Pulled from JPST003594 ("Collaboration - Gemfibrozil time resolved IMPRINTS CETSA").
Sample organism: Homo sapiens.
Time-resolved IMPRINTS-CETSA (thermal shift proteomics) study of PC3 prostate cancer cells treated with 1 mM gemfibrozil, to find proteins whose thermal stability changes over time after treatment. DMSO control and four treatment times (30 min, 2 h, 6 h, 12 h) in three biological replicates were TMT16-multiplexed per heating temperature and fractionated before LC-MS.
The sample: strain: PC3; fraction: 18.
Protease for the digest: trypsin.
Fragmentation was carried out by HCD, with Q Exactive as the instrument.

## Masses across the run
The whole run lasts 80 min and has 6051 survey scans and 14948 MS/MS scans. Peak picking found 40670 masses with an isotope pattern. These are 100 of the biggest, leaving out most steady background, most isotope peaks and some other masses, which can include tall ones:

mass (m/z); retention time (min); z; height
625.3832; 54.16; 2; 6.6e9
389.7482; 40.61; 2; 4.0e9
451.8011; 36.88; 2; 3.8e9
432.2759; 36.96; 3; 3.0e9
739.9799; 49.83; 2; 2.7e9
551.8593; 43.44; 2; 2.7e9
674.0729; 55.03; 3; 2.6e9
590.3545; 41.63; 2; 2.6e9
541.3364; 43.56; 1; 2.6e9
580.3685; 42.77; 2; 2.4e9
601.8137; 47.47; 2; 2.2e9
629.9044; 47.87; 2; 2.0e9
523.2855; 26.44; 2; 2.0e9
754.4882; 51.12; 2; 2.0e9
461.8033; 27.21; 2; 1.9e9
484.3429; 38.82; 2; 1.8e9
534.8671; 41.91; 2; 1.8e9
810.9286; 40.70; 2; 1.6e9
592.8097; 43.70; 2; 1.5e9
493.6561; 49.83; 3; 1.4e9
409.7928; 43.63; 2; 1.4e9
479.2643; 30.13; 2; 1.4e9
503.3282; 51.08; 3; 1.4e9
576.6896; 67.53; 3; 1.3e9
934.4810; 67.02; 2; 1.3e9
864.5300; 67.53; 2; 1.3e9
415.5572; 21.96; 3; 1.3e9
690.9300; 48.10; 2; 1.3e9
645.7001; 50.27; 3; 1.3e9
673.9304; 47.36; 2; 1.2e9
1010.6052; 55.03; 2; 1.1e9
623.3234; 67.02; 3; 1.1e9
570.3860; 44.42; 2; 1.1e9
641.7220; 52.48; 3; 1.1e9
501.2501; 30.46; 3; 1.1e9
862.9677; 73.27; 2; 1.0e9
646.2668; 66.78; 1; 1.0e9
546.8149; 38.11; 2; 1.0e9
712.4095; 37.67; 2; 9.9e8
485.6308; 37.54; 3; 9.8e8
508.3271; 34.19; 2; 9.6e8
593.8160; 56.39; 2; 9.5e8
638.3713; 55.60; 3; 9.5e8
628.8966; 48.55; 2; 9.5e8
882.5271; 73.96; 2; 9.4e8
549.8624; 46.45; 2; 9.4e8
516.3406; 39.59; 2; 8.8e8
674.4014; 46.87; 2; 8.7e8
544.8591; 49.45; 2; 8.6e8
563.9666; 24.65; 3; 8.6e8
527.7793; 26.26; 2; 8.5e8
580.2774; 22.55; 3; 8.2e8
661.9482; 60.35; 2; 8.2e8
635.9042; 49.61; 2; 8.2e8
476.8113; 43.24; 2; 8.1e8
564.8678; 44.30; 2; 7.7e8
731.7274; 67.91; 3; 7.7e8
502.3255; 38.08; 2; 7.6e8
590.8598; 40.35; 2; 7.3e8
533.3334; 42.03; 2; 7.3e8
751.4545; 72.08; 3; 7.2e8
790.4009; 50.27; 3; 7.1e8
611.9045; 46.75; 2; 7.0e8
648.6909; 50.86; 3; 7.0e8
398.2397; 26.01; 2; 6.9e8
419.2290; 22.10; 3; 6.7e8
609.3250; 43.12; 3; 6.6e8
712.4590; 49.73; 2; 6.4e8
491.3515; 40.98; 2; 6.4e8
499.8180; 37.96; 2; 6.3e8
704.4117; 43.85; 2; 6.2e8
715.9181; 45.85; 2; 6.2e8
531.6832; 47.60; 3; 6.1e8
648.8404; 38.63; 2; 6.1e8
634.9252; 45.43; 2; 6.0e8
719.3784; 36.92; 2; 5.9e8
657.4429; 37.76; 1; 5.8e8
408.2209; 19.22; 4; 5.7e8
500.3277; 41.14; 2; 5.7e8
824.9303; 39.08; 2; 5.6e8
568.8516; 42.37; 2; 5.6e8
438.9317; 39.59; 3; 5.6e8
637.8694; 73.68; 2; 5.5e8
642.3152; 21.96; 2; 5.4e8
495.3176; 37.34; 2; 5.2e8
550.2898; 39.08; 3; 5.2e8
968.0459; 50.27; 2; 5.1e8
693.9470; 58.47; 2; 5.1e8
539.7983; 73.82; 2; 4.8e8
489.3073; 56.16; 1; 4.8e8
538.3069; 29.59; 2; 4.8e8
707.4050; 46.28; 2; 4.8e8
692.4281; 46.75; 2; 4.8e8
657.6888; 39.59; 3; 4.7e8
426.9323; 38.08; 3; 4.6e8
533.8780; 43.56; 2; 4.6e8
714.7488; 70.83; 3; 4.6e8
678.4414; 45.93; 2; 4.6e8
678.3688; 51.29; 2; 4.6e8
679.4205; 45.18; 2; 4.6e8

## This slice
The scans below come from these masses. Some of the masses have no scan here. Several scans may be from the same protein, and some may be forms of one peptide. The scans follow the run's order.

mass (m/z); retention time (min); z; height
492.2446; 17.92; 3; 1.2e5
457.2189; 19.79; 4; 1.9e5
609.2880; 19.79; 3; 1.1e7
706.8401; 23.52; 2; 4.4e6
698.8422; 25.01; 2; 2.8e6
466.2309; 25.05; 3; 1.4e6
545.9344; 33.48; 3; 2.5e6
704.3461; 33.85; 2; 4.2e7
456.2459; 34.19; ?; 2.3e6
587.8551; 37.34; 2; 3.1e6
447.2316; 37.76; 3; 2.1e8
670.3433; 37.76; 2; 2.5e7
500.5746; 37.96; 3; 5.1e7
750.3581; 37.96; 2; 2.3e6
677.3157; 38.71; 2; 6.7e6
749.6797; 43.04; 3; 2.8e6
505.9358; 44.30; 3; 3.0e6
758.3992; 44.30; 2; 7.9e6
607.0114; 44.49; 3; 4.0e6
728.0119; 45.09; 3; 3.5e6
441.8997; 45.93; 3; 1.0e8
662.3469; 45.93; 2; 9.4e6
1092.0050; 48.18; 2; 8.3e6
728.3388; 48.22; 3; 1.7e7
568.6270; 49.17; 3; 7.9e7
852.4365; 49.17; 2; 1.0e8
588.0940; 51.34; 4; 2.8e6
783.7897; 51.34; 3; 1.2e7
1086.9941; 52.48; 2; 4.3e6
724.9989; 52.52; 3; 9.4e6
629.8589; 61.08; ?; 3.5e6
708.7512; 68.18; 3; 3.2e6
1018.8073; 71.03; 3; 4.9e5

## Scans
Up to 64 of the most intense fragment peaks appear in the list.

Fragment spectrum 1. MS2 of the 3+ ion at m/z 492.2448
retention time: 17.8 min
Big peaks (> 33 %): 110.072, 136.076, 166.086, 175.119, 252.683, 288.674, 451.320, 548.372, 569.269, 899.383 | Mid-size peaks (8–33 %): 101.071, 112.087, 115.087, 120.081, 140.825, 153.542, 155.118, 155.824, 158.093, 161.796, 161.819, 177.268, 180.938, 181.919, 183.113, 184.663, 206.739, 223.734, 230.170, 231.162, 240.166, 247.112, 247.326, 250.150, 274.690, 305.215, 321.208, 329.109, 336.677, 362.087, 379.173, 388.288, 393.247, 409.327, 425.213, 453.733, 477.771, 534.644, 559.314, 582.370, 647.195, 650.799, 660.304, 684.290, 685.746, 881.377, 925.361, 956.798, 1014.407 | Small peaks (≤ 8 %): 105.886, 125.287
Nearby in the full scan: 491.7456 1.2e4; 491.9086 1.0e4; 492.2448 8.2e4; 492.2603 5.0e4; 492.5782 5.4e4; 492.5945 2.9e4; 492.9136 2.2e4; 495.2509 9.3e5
Identified fragments:
101.071: Imm-Q
112.087: Imm-R-17
136.076: Imm-Y
158.093: y1-17
175.119: y1
231.162: b1(2+)
288.674: b2(2+)
305.215: cleaved tag
425.213: y3
453.733: b5(2+)
559.314: b2-17
569.269: y5
650.799: b9(2+)
684.290: y6
881.377: y8-18
899.383: y8
1014.407: y9
Ranking:
#1 [TMTpro]-RDSQDGSSYR: 99%
Source protein: LIM and SH3 domain protein 1 (LASP1, Q14847)

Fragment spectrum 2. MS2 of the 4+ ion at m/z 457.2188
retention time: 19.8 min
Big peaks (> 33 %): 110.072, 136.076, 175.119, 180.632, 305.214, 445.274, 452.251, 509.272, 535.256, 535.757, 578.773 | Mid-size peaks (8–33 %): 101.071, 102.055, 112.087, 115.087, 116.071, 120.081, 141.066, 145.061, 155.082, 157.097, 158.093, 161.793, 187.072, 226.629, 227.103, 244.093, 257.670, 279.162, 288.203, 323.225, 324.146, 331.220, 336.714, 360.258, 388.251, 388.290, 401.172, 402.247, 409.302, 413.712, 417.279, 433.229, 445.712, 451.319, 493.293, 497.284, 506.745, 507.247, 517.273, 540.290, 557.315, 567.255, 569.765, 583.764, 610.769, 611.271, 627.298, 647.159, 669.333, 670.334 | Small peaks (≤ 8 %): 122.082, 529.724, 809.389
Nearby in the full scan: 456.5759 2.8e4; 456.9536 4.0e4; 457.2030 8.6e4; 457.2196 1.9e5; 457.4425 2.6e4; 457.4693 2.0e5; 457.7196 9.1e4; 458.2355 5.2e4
Identified fragments:
102.055: Imm-E
112.087: Imm-R-17
158.093: y1-17
175.119: y1
244.093: int(GGE)
279.162: y4(2+)
305.214: cleaved tag
331.220: y2
413.712: y7-64(2+)
445.274: b2-64
445.712: y7(2+)
452.251: b1
509.272: b2
535.256: y10-64(2+)
535.757: y10-64(2+)+i
540.290: y4-17
557.315: y4
567.255: y10(2+)
578.773: y11-64(2+)
610.769: y11(2+)
611.271: y11(2+)+i
669.333: y5-17
Ranking:
#1 [TMTpro]-M[Oxidation]GPSGGEGM[Oxidation]EPERR: 99%
Source protein: LIM and SH3 domain protein 1 (LASP1, Q14847)

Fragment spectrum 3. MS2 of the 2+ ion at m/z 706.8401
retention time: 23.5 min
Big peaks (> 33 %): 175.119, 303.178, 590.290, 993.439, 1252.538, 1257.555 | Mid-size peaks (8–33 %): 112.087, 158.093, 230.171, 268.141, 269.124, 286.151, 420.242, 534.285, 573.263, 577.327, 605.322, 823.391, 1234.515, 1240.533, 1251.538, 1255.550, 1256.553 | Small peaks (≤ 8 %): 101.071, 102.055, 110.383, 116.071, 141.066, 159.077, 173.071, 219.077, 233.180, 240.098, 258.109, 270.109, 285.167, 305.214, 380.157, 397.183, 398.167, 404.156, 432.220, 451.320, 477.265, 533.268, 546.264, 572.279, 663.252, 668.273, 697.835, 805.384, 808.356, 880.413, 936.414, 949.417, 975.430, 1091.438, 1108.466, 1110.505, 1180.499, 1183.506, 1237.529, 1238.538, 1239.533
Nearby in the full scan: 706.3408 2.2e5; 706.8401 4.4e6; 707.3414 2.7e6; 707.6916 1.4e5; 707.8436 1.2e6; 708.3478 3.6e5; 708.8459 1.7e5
Identified fragments:
101.071: Imm-Q
102.055: Imm-E
112.087: Imm-R-17
141.066: int(GT-18)
158.093: y1-17
159.077: int(GT)
175.119: y1
240.098: int(EQ-18)
258.109: int(EQ)
285.167: y2-18
286.151: y2-17
303.178: y2
305.214: cleaved tag
404.156: int(GGAW[Dioxidation])
420.242: b1
432.220: y3
477.265: b2
533.268: y4
534.285: b3
572.279: y5-18
573.263: y5-17
577.327: a4
590.290: y5
605.322: b4
697.835: parent-18(2+)
805.384: b5-18
808.356: y6
823.391: b5
880.413: b6
936.414: y8
975.430: y9-18
993.439: y9
1110.505: b8
Ranking:
#1 [TMTpro]-DGGAW[Dioxidation]GTEQR: 90%
Source protein: Galectin-1 (LGALS1, P09382)

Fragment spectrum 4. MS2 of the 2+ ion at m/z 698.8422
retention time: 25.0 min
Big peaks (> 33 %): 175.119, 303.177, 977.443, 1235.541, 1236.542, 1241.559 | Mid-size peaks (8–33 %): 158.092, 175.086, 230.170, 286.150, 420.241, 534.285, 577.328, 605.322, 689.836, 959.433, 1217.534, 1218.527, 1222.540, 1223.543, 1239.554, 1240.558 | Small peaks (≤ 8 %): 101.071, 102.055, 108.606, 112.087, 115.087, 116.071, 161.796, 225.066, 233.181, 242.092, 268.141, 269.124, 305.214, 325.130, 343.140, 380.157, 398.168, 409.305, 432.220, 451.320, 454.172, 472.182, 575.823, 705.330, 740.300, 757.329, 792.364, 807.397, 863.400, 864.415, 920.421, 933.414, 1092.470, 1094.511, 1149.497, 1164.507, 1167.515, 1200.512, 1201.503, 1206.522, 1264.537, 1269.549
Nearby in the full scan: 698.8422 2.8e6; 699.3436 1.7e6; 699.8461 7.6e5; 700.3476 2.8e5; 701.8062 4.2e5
Against scan 3, this peptide measures about 16.00 Da lighter. The peaks in common include that scan's b1, b3, b4, y1, y2 and y3. Shifted by that mass: that scan's b5 to 807.397, b6 to 864.415, b8 to 1094.511, y6 to 792.364, y8 to 920.421.
Identified fragments:
101.071: Imm-Q
102.055: Imm-E
112.087: Imm-R-17
158.092: y1-17
175.119: y1
286.150: y2-17
303.177: y2
305.214: cleaved tag
420.241: b1
432.220: y3
534.285: b3
577.328: a4
605.322: b4
689.836: parent-18(2+)
792.364: y6
807.397: b5
863.400: y7
864.415: b6
920.421: y8
959.433: y9-18
977.443: y9
1094.511: b8
Ranking:
#1 [TMTpro]-DGGAW[Oxidation]GTEQR: 90%
Source protein: Galectin-1 (LGALS1, P09382)

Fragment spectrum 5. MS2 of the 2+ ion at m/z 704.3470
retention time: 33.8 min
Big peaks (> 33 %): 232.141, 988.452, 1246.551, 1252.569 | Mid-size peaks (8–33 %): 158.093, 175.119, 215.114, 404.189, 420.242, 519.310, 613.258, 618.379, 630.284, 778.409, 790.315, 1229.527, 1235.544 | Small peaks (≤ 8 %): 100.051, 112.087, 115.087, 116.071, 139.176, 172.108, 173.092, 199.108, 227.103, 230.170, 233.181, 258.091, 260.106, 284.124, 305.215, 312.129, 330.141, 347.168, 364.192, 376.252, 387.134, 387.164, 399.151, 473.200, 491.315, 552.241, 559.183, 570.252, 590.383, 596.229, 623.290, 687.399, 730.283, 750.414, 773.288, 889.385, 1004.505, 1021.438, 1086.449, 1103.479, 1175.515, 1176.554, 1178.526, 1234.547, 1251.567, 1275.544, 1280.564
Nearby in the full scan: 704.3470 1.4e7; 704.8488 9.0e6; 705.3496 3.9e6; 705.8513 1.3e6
Identified fragments:
112.087: Imm-R-17
158.093: y1-17
175.119: y1
199.108: int(PE-28)
215.114: y2-17
227.103: int(PE)
232.141: y2
258.091: int(C[Carbamidomethyl]P)
260.106: int(VC[Carbamidomethyl])
284.124: int(PEG)
305.215: cleaved tag
330.141: y3-17
347.168: y3
387.134: int(C[Carbamidomethyl]PE)
387.164: y4-17
399.151: int(PEGD)
404.189: y4
420.242: b1
491.315: a2
519.310: b2
590.383: a3
613.258: y6-17
618.379: b3
630.284: y6
750.414: a4
773.288: y7-17
778.409: b4
790.315: y7
889.385: y8
988.452: y9
1004.505: b6
1176.554: b8
Ranking:
#1 [TMTpro]-DVVC[Carbamidomethyl]PEGDGR: 99%
Source protein: Protease 1 (P15636, Achromobacter lyticus), a common contaminant

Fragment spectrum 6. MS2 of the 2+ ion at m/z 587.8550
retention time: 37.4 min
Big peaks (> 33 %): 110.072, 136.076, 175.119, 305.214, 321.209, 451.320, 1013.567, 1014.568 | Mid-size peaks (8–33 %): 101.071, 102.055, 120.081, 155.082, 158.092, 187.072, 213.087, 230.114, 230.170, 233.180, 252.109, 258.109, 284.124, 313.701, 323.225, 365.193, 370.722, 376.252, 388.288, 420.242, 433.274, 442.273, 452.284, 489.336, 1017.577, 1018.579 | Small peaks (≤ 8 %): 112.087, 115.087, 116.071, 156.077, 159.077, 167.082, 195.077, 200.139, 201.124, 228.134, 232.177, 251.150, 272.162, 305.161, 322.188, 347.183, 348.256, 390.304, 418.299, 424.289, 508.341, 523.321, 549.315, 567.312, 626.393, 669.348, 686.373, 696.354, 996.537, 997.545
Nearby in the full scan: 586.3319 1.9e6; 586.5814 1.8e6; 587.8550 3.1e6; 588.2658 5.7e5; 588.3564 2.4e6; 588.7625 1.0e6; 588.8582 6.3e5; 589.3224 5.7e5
Identified fragments:
110.072: Imm-H
112.087: Imm-R-17
120.081: Imm-F
158.092: y1-17
175.119: y1
305.161: y2-17
305.214: cleaved tag
322.188: y2
348.256: a1
365.193: int(IHN)
370.722: b4(2+)
376.252: b1
489.336: b2
549.315: y4
626.393: b3
669.348: y5-17
686.373: y5
Ranking:
#1 [TMTpro]-AIHNIFR: 99%
Source protein: DCC-interacting protein 13-alpha (APPL1, Q9UKG1) (or a close relative)

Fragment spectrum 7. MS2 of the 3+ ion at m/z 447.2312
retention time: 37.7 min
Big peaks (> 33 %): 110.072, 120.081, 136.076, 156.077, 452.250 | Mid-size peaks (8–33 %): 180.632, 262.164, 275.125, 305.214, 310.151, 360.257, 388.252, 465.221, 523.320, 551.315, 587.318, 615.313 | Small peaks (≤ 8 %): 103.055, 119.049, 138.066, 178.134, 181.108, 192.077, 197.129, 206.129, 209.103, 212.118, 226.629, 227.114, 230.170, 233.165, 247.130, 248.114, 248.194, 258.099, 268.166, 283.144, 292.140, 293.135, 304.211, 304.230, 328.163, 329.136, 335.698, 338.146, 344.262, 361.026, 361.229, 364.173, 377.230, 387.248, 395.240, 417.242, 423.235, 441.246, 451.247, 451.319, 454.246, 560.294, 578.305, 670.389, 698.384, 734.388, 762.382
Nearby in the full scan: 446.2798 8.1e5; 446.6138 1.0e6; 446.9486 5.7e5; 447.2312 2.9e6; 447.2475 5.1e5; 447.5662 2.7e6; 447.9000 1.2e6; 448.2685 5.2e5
Identified fragments:
110.072: Imm-H
120.081: Imm-F
136.076: Imm-Y
138.066: y1-18
156.077: y1
181.108: int(AH-28)
209.103: int(AH)
275.125: y2-18
292.140: int(TAH-18)
293.135: y2
305.214: cleaved tag
310.151: int(TAH)
364.173: y3
423.235: int(LTAH)
452.250: b1
465.221: y4
551.315: b2-64
560.294: y5-18
578.305: y5
587.318: a2
615.313: b2
698.384: b3-64
734.388: a3
762.382: b3
Ranking:
#1 [TMTpro]-M[Oxidation]YFLTAHH: 99%
Source protein: Protease 1 (P15636, Achromobacter lyticus), a common contaminant

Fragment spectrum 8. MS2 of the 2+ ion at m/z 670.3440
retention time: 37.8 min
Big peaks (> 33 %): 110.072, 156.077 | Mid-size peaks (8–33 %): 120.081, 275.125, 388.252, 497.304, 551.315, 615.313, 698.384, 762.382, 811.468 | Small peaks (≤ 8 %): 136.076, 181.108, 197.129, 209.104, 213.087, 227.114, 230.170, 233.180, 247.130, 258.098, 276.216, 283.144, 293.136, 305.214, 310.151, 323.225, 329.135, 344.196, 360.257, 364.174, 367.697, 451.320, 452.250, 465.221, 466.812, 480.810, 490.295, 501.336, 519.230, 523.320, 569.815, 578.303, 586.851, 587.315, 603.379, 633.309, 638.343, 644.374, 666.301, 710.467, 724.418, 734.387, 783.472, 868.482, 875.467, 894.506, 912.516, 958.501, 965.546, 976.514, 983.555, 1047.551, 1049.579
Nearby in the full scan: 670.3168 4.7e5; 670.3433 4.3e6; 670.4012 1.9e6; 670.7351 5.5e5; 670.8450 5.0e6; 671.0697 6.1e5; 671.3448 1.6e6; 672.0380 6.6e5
Same neutral mass as scan 7, at another charge and at about the same time. Recurring here: that scan's b1, b2, b3, y1, y2, y3, y4 and y5.
Identified fragments:
110.072: Imm-H
120.081: Imm-F
136.076: Imm-Y
156.077: y1
181.108: int(AH-28)
209.104: int(AH)
275.125: y2-18
293.136: y2
305.214: cleaved tag
310.151: int(TAH)
364.174: y3
452.250: b1
465.221: y4
551.315: b2-64
578.303: y5
587.315: a2
615.313: b2
638.343: parent-64(2+)
698.384: b3-64
734.387: a3
762.382: b3
811.468: b4-64
875.467: b4
912.516: b5-64
958.501: b5-18
976.514: b5
983.555: b6-64
1047.551: b6
Ranking:
#1 [TMTpro]-M[Oxidation]YFLTAHH: 99%
Source protein: Protease 1 (P15636, Achromobacter lyticus), a common contaminant

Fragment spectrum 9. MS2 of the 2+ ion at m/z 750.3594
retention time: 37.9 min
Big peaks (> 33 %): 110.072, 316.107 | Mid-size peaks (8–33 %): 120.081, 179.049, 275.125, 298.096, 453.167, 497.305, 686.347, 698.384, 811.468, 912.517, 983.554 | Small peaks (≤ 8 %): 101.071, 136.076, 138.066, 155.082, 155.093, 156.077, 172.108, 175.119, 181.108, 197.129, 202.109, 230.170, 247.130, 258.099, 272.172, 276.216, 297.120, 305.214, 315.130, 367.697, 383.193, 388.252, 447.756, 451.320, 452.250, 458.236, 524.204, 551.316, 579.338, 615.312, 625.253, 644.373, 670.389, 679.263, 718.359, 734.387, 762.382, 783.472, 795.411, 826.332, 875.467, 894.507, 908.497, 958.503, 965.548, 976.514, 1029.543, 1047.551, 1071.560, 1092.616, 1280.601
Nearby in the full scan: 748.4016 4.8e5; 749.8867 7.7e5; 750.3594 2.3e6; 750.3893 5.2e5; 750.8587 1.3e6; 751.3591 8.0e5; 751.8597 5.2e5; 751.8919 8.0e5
Against scan 8, this peptide measures about 160.03 Da heavier. Shared peaks include that scan's b1, b2, b3, b4, b5 and b6. Shifted by that mass: that scan's y1 to 316.107 (y2 here), y2 to 453.167 (y3 here), y3 to 524.204 (y4 here), y4 to 625.253 (y5 here).
Identified fragments:
110.072: Imm-H
120.081: Imm-F
136.076: Imm-Y
179.049: y1
247.130: int(HH-28)
275.125: int(HH)
298.096: y2-18
305.214: cleaved tag
316.107: y2
452.250: b1
453.167: y3
524.204: y4
551.316: b2-64
615.312: b2
625.253: y5
698.384: b3-64
718.359: parent-64(2+)
734.387: a3
762.382: b3
811.468: b4-64
875.467: b4
912.517: b5-64
958.503: b5-18
976.514: b5
983.554: b6-64
1029.543: b6-18
1047.551: b6
Ranking:
#1 [TMTpro]-M[Oxidation]YFLTAHHC[Carbamidomethyl]: 99%
Source protein: Protease 1 (P15636, Achromobacter lyticus), a common contaminant

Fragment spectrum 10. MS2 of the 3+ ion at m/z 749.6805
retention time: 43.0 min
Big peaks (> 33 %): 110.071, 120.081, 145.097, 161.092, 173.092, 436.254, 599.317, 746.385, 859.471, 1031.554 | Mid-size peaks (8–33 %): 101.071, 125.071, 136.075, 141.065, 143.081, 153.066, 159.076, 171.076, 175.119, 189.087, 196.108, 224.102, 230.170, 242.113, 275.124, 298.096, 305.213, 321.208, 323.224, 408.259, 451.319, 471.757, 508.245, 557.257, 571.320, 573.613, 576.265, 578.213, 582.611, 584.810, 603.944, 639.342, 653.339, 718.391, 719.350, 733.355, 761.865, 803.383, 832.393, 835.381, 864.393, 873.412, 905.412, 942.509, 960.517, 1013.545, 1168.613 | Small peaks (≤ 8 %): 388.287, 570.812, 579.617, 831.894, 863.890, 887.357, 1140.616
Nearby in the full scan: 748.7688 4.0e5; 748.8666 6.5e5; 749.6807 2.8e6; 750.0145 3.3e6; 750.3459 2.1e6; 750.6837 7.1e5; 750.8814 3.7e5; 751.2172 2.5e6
Identified fragments:
110.071: Imm-H
120.081: Imm-F
136.075: Imm-Y
141.065: int(GT-18)
143.081: y2-18
145.097: int(TA-28)
159.076: int(GT)
161.092: y2
171.076: int(ST-18)
173.092: int(TA)
189.087: int(ST)
275.124: int(HH)
298.096: int(HC[Carbamidomethyl])
305.213: cleaved tag
408.259: a1
436.254: b1
571.320: a2
584.810: b7(2+)
599.317: b2
653.339: b8(2+)
718.391: a3
733.355: b9(2+)
746.385: b3
761.865: b10(2+)
835.381: b11(2+)
859.471: b4
863.890: b12(2+)
864.393: b12(2+)+i
905.412: b13-18(2+)
942.509: b5-18
960.517: b5
1013.545: b6-18
1031.554: b6
1140.616: a7
1168.613: b7
Ranking:
#1 [TMTpro]-MYFLTAHHC[Carbamidomethyl]GM[Oxidation]GTASTAA: 99%
Source protein: Protease 1 (P15636, Achromobacter lyticus), a common contaminant

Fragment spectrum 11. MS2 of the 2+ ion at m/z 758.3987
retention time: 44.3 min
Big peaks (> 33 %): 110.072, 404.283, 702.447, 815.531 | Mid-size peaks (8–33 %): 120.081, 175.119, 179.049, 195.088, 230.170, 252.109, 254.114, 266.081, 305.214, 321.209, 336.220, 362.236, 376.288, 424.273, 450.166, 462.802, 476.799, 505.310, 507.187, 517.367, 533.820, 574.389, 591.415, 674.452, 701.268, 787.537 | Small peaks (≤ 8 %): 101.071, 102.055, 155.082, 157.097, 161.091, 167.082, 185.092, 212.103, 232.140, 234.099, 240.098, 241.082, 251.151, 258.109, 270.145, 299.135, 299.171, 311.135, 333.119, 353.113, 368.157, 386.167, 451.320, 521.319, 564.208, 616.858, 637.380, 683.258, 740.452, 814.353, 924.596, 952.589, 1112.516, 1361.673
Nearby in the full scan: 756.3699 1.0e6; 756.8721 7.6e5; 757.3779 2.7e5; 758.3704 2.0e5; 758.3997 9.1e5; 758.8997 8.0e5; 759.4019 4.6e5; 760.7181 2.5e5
Identified fragments:
101.071: Imm-Q
110.072: Imm-H
155.082: int(GP)
157.097: int(PS-28)
167.082: int(PS-18)
179.049: y1
185.092: int(PS)
195.088: int(HG)
212.103: int(GGP)
251.151: int(LH)
252.109: int(HGG)
266.081: y2
299.135: int(GGPS)
299.171: int(LGQ)
305.214: cleaved tag
353.113: y3
376.288: a1
404.283: b1
450.166: y4
476.799: b6(2+)
505.310: b7(2+)
507.187: y5
517.367: b2
533.820: b8(2+)
564.208: y6
574.389: b3
616.858: b10-18(2+)
674.452: a4
683.258: y7-18
701.268: y7
702.447: b4
787.537: a5
814.353: y8
815.531: b5
924.596: a6
952.589: b6
1112.516: y11
Ranking:
#1 [TMTpro]-VLGQLHGGPSSC[Carbamidomethyl]: 99%
Source protein: Protease 1 (P15636, Achromobacter lyticus), a common contaminant

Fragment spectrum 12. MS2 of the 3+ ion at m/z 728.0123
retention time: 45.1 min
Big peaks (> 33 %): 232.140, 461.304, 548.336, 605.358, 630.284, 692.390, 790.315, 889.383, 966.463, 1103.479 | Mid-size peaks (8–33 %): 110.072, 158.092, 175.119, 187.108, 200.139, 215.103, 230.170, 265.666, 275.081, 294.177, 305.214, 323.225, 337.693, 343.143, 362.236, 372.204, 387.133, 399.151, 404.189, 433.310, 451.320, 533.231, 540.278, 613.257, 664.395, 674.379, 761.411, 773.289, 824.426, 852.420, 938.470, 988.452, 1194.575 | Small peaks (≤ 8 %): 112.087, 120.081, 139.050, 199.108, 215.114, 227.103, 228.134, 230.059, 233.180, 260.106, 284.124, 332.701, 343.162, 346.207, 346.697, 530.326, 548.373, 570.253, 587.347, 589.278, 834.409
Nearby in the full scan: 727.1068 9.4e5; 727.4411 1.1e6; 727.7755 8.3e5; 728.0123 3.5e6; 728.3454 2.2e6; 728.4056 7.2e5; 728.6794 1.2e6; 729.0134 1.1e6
Relative to scan 5, this peptide measures about 774.34 Da heavier. Shared peaks include scan 5's y1, y2, y4, y6, y7, y8 and y9. Shifted by that mass: scan 5's b1 to 1194.575 (b9 here).
Identified fragments:
112.087: Imm-R-17
158.092: y1-17
175.119: y1
187.108: int(VS)
199.108: int(PE-28)
200.139: int(NI-28)
215.103: int(DV)
215.114: y2-17
227.103: int(PE)
228.134: int(NI)
232.140: y2
260.106: int(VC[Carbamidomethyl])
275.081: int(C[Carbamidomethyl]N)
284.124: int(PEG)
305.214: cleaved tag
343.162: int(NID)
362.236: b1
387.133: int(C[Carbamidomethyl]PE)
399.151: int(PEGD)
404.189: y4
433.310: a2
461.304: b2
530.326: b3-18
533.231: y5
548.336: b3
587.347: b4-18
605.358: b4
613.257: y6-17
630.284: y6
664.395: a5
674.379: b5-18
692.390: b5
773.289: y7-17
790.315: y7
824.426: a6
834.409: b6-18
852.420: b6
889.383: y8
938.470: a7
966.463: b7
988.452: y9
1103.479: y10
1194.575: b9
Ranking:
#1 [TMTpro]-GVSGSC[Carbamidomethyl]NIDVVC[Carbamidomethyl]PEGDGR: 99%
Source protein: Protease 1 (P15636, Achromobacter lyticus), a common contaminant

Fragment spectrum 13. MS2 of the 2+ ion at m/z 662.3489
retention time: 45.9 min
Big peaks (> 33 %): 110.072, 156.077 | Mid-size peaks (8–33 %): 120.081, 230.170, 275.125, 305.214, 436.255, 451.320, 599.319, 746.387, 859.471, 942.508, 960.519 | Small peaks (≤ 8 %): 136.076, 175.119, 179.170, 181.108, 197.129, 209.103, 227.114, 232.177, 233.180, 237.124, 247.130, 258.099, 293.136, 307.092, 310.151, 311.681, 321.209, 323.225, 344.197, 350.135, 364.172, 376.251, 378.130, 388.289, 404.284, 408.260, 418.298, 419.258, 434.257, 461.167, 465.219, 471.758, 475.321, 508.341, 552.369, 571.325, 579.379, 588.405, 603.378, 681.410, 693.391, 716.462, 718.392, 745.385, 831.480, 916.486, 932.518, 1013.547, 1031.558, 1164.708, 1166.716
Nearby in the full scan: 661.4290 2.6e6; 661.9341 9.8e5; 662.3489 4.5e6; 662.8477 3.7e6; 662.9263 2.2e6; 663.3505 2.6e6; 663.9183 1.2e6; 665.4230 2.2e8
Compared with scan 7, the neutral mass is about 15.99 Da lighter. Recurring here: scan 7's y1, y2, y3 and y4. Moved by the same mass: scan 7's b1 to 436.255, b2 to 599.319, b3 to 746.387.
Identified fragments:
110.072: Imm-H
120.081: Imm-F
136.076: Imm-Y
156.077: y1
181.108: int(AH-28)
209.103: int(AH)
275.125: y2-18
293.136: y2
305.214: cleaved tag
310.151: int(TAH)
364.172: y3
408.260: a1
436.255: b1
465.219: y4
571.325: a2
599.319: b2
718.392: a3
746.387: b3
831.480: a4
859.471: b4
932.518: a5
942.508: b5-18
960.519: b5
1013.547: b6-18
1031.558: b6
Ranking:
#1 [TMTpro]-MYFLTAHH: 90%
Source protein: Protease 1 (P15636, Achromobacter lyticus), a common contaminant

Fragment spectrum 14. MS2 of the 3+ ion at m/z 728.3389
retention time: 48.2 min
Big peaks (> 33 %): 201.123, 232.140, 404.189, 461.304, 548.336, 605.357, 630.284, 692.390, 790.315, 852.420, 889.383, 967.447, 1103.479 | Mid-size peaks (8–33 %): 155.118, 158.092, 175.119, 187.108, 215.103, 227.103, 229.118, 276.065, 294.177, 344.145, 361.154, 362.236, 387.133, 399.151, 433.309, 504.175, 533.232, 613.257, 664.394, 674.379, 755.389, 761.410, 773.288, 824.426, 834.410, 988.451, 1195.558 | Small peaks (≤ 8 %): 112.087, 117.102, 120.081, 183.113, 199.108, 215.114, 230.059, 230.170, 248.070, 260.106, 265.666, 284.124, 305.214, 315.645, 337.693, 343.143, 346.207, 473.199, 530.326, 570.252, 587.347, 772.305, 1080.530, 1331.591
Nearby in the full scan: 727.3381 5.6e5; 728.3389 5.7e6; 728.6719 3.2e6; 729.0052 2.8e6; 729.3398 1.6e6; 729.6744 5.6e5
Compared with scan 12, the neutral mass is about 0.98 Da heavier. Shared peaks include scan 12's y2, y4, y5, y6, y7, y8, y9 and y10. Moved by the same mass: that scan's b7 to 967.447, b9 to 1195.558.
Identified fragments:
112.087: Imm-R-17
158.092: y1-17
175.119: y1
187.108: int(VS)
199.108: int(PE-28)
201.123: int(N[Deamidated]I-28)
215.103: int(DV)
215.114: y2-17
227.103: int(PE)
229.118: int(N[Deamidated]I)
230.059: int(SC[Carbamidomethyl]-18)
232.140: y2
248.070: int(SC[Carbamidomethyl])
260.106: int(VC[Carbamidomethyl])
276.065: int(C[Carbamidomethyl]N[Deamidated])
284.124: int(PEG)
305.214: cleaved tag
315.645: y6(2+)
344.145: int(N[Deamidated]ID)
362.236: b1
387.133: int(C[Carbamidomethyl]PE)
399.151: int(PEGD)
404.189: y4
433.309: a2
461.304: b2
504.175: int(C[Carbamidomethyl]N[Deamidated]ID)
530.326: b3-18
533.232: y5
548.336: b3
587.347: b4-18
605.357: b4
613.257: y6-17
630.284: y6
664.394: a5
674.379: b5-18
692.390: b5
772.305: y7-18
773.288: y7-17
790.315: y7
824.426: a6
834.410: b6-18
852.420: b6
889.383: y8
967.447: b7
988.451: y9
1080.530: b8
1103.479: y10
1195.558: b9
1331.591: y12
Ranking:
#1 [TMTpro]-GVSGSC[Carbamidomethyl]N[Deamidated]IDVVC[Carbamidomethyl]PEGDGR: 99%
Source protein: Protease 1 (P15636, Achromobacter lyticus), a common contaminant

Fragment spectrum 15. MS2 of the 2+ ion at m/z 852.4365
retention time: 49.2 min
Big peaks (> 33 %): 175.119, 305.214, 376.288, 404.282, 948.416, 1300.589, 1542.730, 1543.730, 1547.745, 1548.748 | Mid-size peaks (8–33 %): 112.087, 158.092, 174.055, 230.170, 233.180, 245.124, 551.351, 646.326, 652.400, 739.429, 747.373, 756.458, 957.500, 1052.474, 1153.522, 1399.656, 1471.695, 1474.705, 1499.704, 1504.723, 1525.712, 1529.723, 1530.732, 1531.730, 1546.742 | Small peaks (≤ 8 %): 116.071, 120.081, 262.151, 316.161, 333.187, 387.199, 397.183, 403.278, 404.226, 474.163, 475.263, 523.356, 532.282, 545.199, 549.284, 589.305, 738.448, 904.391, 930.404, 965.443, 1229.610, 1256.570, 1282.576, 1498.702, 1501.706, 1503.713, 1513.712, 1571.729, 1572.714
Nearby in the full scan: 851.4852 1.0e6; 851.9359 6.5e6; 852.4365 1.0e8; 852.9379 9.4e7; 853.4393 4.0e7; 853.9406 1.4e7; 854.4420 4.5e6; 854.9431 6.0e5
Identified fragments:
112.087: Imm-R-17
120.081: Imm-F
158.092: y1-17
175.119: y1
245.124: y2-17
262.151: y2
305.214: cleaved tag
316.161: y3-17
333.187: y3
376.288: a1
387.199: y4-17
404.226: y4
404.282: b1
475.263: y5
523.356: a2
532.282: y6
551.351: b2
589.305: y7
646.326: y8
652.400: b3
739.429: b4
747.373: y9
948.416: y10-17
957.500: b5
965.443: y10
1052.474: y11
1153.522: y12
1229.610: b9
1282.576: y13-18
1300.589: y13
Ranking:
#1 [TMTpro]-VFTSW[Dioxidation]TGGGAAASR: 90%
Source protein: Protease 1 (P15636, Achromobacter lyticus), a common contaminant

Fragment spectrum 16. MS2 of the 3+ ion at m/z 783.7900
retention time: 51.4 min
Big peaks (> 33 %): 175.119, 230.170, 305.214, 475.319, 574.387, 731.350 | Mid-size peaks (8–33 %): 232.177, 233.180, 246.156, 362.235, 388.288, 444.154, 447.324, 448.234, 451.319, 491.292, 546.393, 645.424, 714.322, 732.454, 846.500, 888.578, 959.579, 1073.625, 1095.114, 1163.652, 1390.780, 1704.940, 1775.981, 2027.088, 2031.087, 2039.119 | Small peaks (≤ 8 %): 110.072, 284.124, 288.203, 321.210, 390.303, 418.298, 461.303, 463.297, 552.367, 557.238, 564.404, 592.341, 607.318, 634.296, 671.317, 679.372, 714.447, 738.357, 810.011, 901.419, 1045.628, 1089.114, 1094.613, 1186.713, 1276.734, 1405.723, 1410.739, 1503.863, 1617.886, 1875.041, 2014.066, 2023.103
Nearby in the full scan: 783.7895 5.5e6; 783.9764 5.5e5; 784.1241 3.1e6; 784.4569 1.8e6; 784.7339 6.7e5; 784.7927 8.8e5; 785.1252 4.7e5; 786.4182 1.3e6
Identified fragments:
175.119: y1
284.124: int(PGE)
288.203: y2
305.214: cleaved tag
362.235: b1
444.154: int(PGEC[Carbamidomethyl])
447.324: a2
448.234: y3
475.319: b2
546.393: a3
557.238: int(PGEC[Carbamidomethyl]L)
574.387: b3
634.296: y5
645.424: b4
714.322: y6-17
714.447: b5-18
731.350: y6
732.454: b5
810.011: b10(2+)
846.500: b6
959.579: b7
1045.628: a8
1073.625: b8
1163.652: y7
1186.713: b9
1276.734: y8
1390.780: y9
1503.863: y10
1704.940: y12
1775.981: y13
1875.041: y14
Ranking:
#1 [TMTpro]-GLVASNLNLK[TMTpro]PGEC[Carbamidomethyl]LR: 99%
Source protein: Galectin-1 (LGALS1, P09382)

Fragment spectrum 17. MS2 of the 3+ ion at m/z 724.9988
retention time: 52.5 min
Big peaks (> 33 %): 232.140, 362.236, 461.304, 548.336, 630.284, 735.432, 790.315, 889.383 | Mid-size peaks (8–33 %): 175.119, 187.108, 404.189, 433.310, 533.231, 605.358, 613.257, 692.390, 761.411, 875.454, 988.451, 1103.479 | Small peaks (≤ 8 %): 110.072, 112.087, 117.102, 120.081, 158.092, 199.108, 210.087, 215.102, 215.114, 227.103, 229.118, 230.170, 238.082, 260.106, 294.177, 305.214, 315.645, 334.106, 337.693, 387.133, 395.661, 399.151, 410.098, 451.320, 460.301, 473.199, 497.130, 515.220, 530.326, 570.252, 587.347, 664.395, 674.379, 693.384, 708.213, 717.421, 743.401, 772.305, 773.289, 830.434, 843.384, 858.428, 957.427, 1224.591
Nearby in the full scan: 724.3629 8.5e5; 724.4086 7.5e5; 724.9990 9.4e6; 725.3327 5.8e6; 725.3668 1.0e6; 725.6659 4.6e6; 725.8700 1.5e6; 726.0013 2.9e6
Compared with scan 12, this peptide measures about 9.04 Da lighter. Shared peaks include that scan's y2, y4, y5, y6, y7, y8, y9 and y10. Shifted by that mass: that scan's b6 to 843.384, b7 to 957.427.
Identified fragments:
112.087: Imm-R-17
158.092: y1-17
175.119: y1
187.108: int(VS)
199.108: int(PE-28)
215.102: int(DV)
215.114: y2-17
227.103: int(PE)
229.118: int(ID)
232.140: y2
260.106: int(VC[Carbamidomethyl])
305.214: cleaved tag
315.645: y6(2+)
362.236: b1
387.133: int(C[Carbamidomethyl]PE)
395.661: y7(2+)
399.151: int(PEGD)
404.189: y4
410.098: int(GSC[Trioxidation]N)
433.310: a2
461.304: b2
515.220: y5-18
530.326: b3-18
533.231: y5
548.336: b3
587.347: b4-18
605.358: b4
613.257: y6-17
630.284: y6
664.395: a5
674.379: b5-18
692.390: b5
772.305: y7-18
773.289: y7-17
790.315: y7
843.384: b6
889.383: y8
957.427: b7
988.451: y9
1103.479: y10
Ranking:
#1 [TMTpro]-GVSGSC[Trioxidation]NIDVVC[Carbamidomethyl]PEGDGR: 90%
Source protein: Protease 1 (P15636, Achromobacter lyticus), a common contaminant

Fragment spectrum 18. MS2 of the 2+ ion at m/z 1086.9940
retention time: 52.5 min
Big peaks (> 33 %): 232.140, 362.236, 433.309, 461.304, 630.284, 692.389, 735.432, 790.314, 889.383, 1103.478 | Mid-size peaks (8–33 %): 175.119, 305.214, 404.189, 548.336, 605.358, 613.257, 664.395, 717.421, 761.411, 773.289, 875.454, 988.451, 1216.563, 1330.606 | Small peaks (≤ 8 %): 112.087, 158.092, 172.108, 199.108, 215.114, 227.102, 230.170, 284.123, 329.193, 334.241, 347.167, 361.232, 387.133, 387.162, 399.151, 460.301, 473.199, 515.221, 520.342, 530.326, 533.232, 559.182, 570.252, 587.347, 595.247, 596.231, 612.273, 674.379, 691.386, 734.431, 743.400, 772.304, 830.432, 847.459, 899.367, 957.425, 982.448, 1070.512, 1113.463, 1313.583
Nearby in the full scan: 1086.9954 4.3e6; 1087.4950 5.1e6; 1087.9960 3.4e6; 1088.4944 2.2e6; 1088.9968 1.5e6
Same neutral mass as scan 17, in a different charge state and at about the same time. Recurring here: that scan's y2, y4, y5, y6, y7, y8, y9 and y10.
Identified fragments:
112.087: Imm-R-17
158.092: y1-17
175.119: y1
199.108: int(PE-28)
215.114: y2-17
227.102: int(PE)
232.140: y2
284.123: int(PEG)
305.214: cleaved tag
334.241: a1
347.167: y3
362.236: b1
387.133: int(C[Carbamidomethyl]PE)
387.162: y4-17
399.151: int(PEGD)
404.189: y4
433.309: a2
461.304: b2
515.221: y5-18
520.342: a3
530.326: b3-18
533.232: y5
548.336: b3
587.347: b4-18
605.358: b4
612.273: y6-18
613.257: y6-17
630.284: y6
664.395: a5
674.379: b5-18
692.389: b5
772.304: y7-18
773.289: y7-17
790.314: y7
889.383: y8
957.425: b7
988.451: y9
1070.512: b8
1103.478: y10
1216.563: y11
1313.583: y12-17
1330.606: y12
Ranking:
#1 [TMTpro]-GVSGSC[Trioxidation]NIDVVC[Carbamidomethyl]PEGDGR: 90%
Source protein: Protease 1 (P15636, Achromobacter lyticus), a common contaminant

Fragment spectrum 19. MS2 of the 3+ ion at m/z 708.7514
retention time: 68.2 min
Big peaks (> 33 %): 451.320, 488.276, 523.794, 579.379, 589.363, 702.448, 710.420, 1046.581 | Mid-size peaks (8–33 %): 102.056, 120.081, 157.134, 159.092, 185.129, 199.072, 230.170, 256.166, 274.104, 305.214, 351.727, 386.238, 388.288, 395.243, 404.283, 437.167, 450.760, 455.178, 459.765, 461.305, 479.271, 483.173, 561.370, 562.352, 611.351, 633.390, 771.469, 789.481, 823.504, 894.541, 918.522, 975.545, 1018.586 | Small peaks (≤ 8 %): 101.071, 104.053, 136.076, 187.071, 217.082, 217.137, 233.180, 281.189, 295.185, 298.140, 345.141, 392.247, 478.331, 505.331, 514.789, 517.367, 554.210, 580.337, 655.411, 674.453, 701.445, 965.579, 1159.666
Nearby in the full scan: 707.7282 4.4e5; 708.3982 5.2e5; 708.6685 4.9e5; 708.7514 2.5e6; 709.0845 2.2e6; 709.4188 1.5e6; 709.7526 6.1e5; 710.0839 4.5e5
Identified fragments:
101.071: Imm-Q
102.056: Imm-E
104.053: Imm-M
157.134: int(AI-28)
185.129: int(AI)
187.071: int(EG)
199.072: int(SE-18)
217.082: int(SE)
256.166: int(AIA)
274.104: int(SEG)
305.214: cleaved tag
345.141: int(SEGA)
404.283: b1
451.320: y1
461.305: b2
561.370: a3
562.352: y2-17
579.379: y2
589.363: b3
674.453: a4
702.448: b4
710.420: y3
771.469: b5-18
789.481: b5
823.504: y4
894.541: y5
918.522: b6
965.579: y6
975.545: b7
1018.586: a8
1046.581: b8
1159.666: b9
Ranking:
#1 [TMTpro]-VGQLSEGAIAAIMQK[TMTpro]: 99%
Source protein: Replication protein A 70 kDa DNA-binding subunit (RPA1, P27694)

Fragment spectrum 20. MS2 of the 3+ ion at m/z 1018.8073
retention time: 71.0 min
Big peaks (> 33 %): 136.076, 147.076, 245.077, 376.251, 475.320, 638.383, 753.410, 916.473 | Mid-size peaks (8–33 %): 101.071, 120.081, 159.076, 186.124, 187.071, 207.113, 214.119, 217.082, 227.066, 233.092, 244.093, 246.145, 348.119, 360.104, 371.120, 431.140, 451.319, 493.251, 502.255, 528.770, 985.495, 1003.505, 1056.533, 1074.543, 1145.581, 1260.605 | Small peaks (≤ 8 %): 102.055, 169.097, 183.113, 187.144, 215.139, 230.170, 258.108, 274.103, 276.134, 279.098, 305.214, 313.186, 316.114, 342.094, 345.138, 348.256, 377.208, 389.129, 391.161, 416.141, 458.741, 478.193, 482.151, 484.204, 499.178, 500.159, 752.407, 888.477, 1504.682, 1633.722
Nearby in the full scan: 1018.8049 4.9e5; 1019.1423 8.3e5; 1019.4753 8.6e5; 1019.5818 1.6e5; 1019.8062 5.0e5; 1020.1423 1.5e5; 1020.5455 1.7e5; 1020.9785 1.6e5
Identified fragments:
101.071: Imm-Q
102.055: Imm-E
120.081: Imm-F
136.076: Imm-Y
147.076: y1
159.076: int(SA)
186.124: int(VN-28)
187.071: int(AD)
187.144: int(TI-28)
214.119: int(VN)
215.139: int(TI)
217.082: int(DT)
227.066: int(DE-18)
244.093: int(QD)
245.077: int(DE)
246.145: y2
258.108: int(AAD)
274.103: int(GDT)
276.134: int(FQ)
279.098: int(YD)
305.214: cleaved tag
313.186: int(VNV)
316.114: int(ADE)
342.094: int(DED-18)
345.138: int(SAAD)
348.256: a1
360.104: int(DED)
376.251: b1
389.129: int(DGDT)
391.161: int(FQD)
416.141: int(QDGD)
431.140: int(ADED)
475.320: b2
478.193: int(SFQD)
638.383: b3
753.410: b4
888.477: a5
916.473: b5
985.495: b6-18
1003.505: b6
1056.533: b7-18
1074.543: b7
1145.581: b8
1260.605: b9
1504.682: b11
1633.722: b12
Ranking:
#1 [TMTpro]-AVYDYSAADEDEVSFQDGDTIVNVQ: 99%
Source protein: LIM and SH3 domain protein 1 (LASP1, Q14847)

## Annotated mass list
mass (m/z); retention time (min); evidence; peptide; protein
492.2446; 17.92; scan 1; [TMTpro]-RDSQDGSSYR; LASP1
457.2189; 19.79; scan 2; [TMTpro]-M[Oxidation]GPSGGEGM[Oxidation]EPERR; LASP1
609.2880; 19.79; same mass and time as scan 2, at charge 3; [TMTpro]-M[Oxidation]GPSGGEGM[Oxidation]EPERR; LASP1
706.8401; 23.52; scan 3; [TMTpro]-DGGAW[Dioxidation]GTEQR; LGALS1
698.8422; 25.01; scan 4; [TMTpro]-DGGAW[Oxidation]GTEQR; LGALS1
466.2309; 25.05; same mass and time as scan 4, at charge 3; [TMTpro]-DGGAW[Oxidation]GTEQR; LGALS1
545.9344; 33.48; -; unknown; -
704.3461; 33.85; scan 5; [TMTpro]-DVVC[Carbamidomethyl]PEGDGR; Protease 1 (P15636) of Achromobacter lyticus, a contaminant
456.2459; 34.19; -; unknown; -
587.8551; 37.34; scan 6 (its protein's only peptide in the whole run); [TMTpro]-AIHNIFR; APPL1 (or a close relative) (rests on one peptide)
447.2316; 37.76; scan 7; [TMTpro]-M[Oxidation]YFLTAHH; Protease 1 (P15636) of Achromobacter lyticus, a contaminant
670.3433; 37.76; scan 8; [TMTpro]-M[Oxidation]YFLTAHH; Protease 1 (P15636) of Achromobacter lyticus, a contaminant
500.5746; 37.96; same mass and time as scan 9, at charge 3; [TMTpro]-M[Oxidation]YFLTAHHC[Carbamidomethyl]; Protease 1 (P15636) of Achromobacter lyticus, a contaminant
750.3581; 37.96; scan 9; [TMTpro]-M[Oxidation]YFLTAHHC[Carbamidomethyl]; Protease 1 (P15636) of Achromobacter lyticus, a contaminant
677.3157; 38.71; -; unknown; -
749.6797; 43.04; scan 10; [TMTpro]-MYFLTAHHC[Carbamidomethyl]GM[Oxidation]GTASTAA; Protease 1 (P15636) of Achromobacter lyticus, a contaminant
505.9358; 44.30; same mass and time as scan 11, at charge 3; [TMTpro]-VLGQLHGGPSSC[Carbamidomethyl]; Protease 1 (P15636) of Achromobacter lyticus, a contaminant
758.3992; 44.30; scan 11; [TMTpro]-VLGQLHGGPSSC[Carbamidomethyl]; Protease 1 (P15636) of Achromobacter lyticus, a contaminant
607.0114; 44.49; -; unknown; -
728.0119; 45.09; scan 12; [TMTpro]-GVSGSC[Carbamidomethyl]NIDVVC[Carbamidomethyl]PEGDGR; Protease 1 (P15636) of Achromobacter lyticus, a contaminant
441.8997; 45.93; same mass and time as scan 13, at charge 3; [TMTpro]-MYFLTAHH; Protease 1 (P15636) of Achromobacter lyticus, a contaminant
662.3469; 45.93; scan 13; [TMTpro]-MYFLTAHH; Protease 1 (P15636) of Achromobacter lyticus, a contaminant
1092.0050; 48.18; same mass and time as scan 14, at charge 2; [TMTpro]-GVSGSC[Carbamidomethyl]N[Deamidated]IDVVC[Carbamidomethyl]PEGDGR; Protease 1 (P15636) of Achromobacter lyticus, a contaminant
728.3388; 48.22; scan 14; [TMTpro]-GVSGSC[Carbamidomethyl]N[Deamidated]IDVVC[Carbamidomethyl]PEGDGR; Protease 1 (P15636) of Achromobacter lyticus, a contaminant
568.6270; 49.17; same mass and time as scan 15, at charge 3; [TMTpro]-VFTSW[Dioxidation]TGGGAAASR; Protease 1 (P15636) of Achromobacter lyticus, a contaminant
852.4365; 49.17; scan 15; [TMTpro]-VFTSW[Dioxidation]TGGGAAASR; Protease 1 (P15636) of Achromobacter lyticus, a contaminant
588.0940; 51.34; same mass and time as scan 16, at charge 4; [TMTpro]-GLVASNLNLK[TMTpro]PGEC[Carbamidomethyl]LR; LGALS1
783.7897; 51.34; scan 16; [TMTpro]-GLVASNLNLK[TMTpro]PGEC[Carbamidomethyl]LR; LGALS1
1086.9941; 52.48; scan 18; [TMTpro]-GVSGSC[Trioxidation]NIDVVC[Carbamidomethyl]PEGDGR; Protease 1 (P15636) of Achromobacter lyticus, a contaminant
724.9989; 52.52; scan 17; [TMTpro]-GVSGSC[Trioxidation]NIDVVC[Carbamidomethyl]PEGDGR; Protease 1 (P15636) of Achromobacter lyticus, a contaminant
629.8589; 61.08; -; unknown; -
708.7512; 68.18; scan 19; [TMTpro]-VGQLSEGAIAAIMQK[TMTpro]; RPA1
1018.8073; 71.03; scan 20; [TMTpro]-AVYDYSAADEDEVSFQDGDTIVNVQ; LASP1

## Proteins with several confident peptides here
- Scans 1, 2 and 20: 3 peptides of LIM and SH3 domain protein 1 (LASP1, Q14847). These scans cover residues 131-153 and 209-233 of its 261 residues.
- Scans 3, 4 and 16: 2 peptides of Galectin-1 (LGALS1, P09382). These scans cover residues 4-19 and 65-74 of its 135 residues.
- Scans 5, 7, 8, 9, 10, 11, 12, 13, 14, 15, 17 and 18: 7 peptides of Protease 1 (P15636, Achromobacter lyticus), a common contaminant. These scans cover residues 206-223, 255-272, 410-421 and 435-448 of its 653 residues.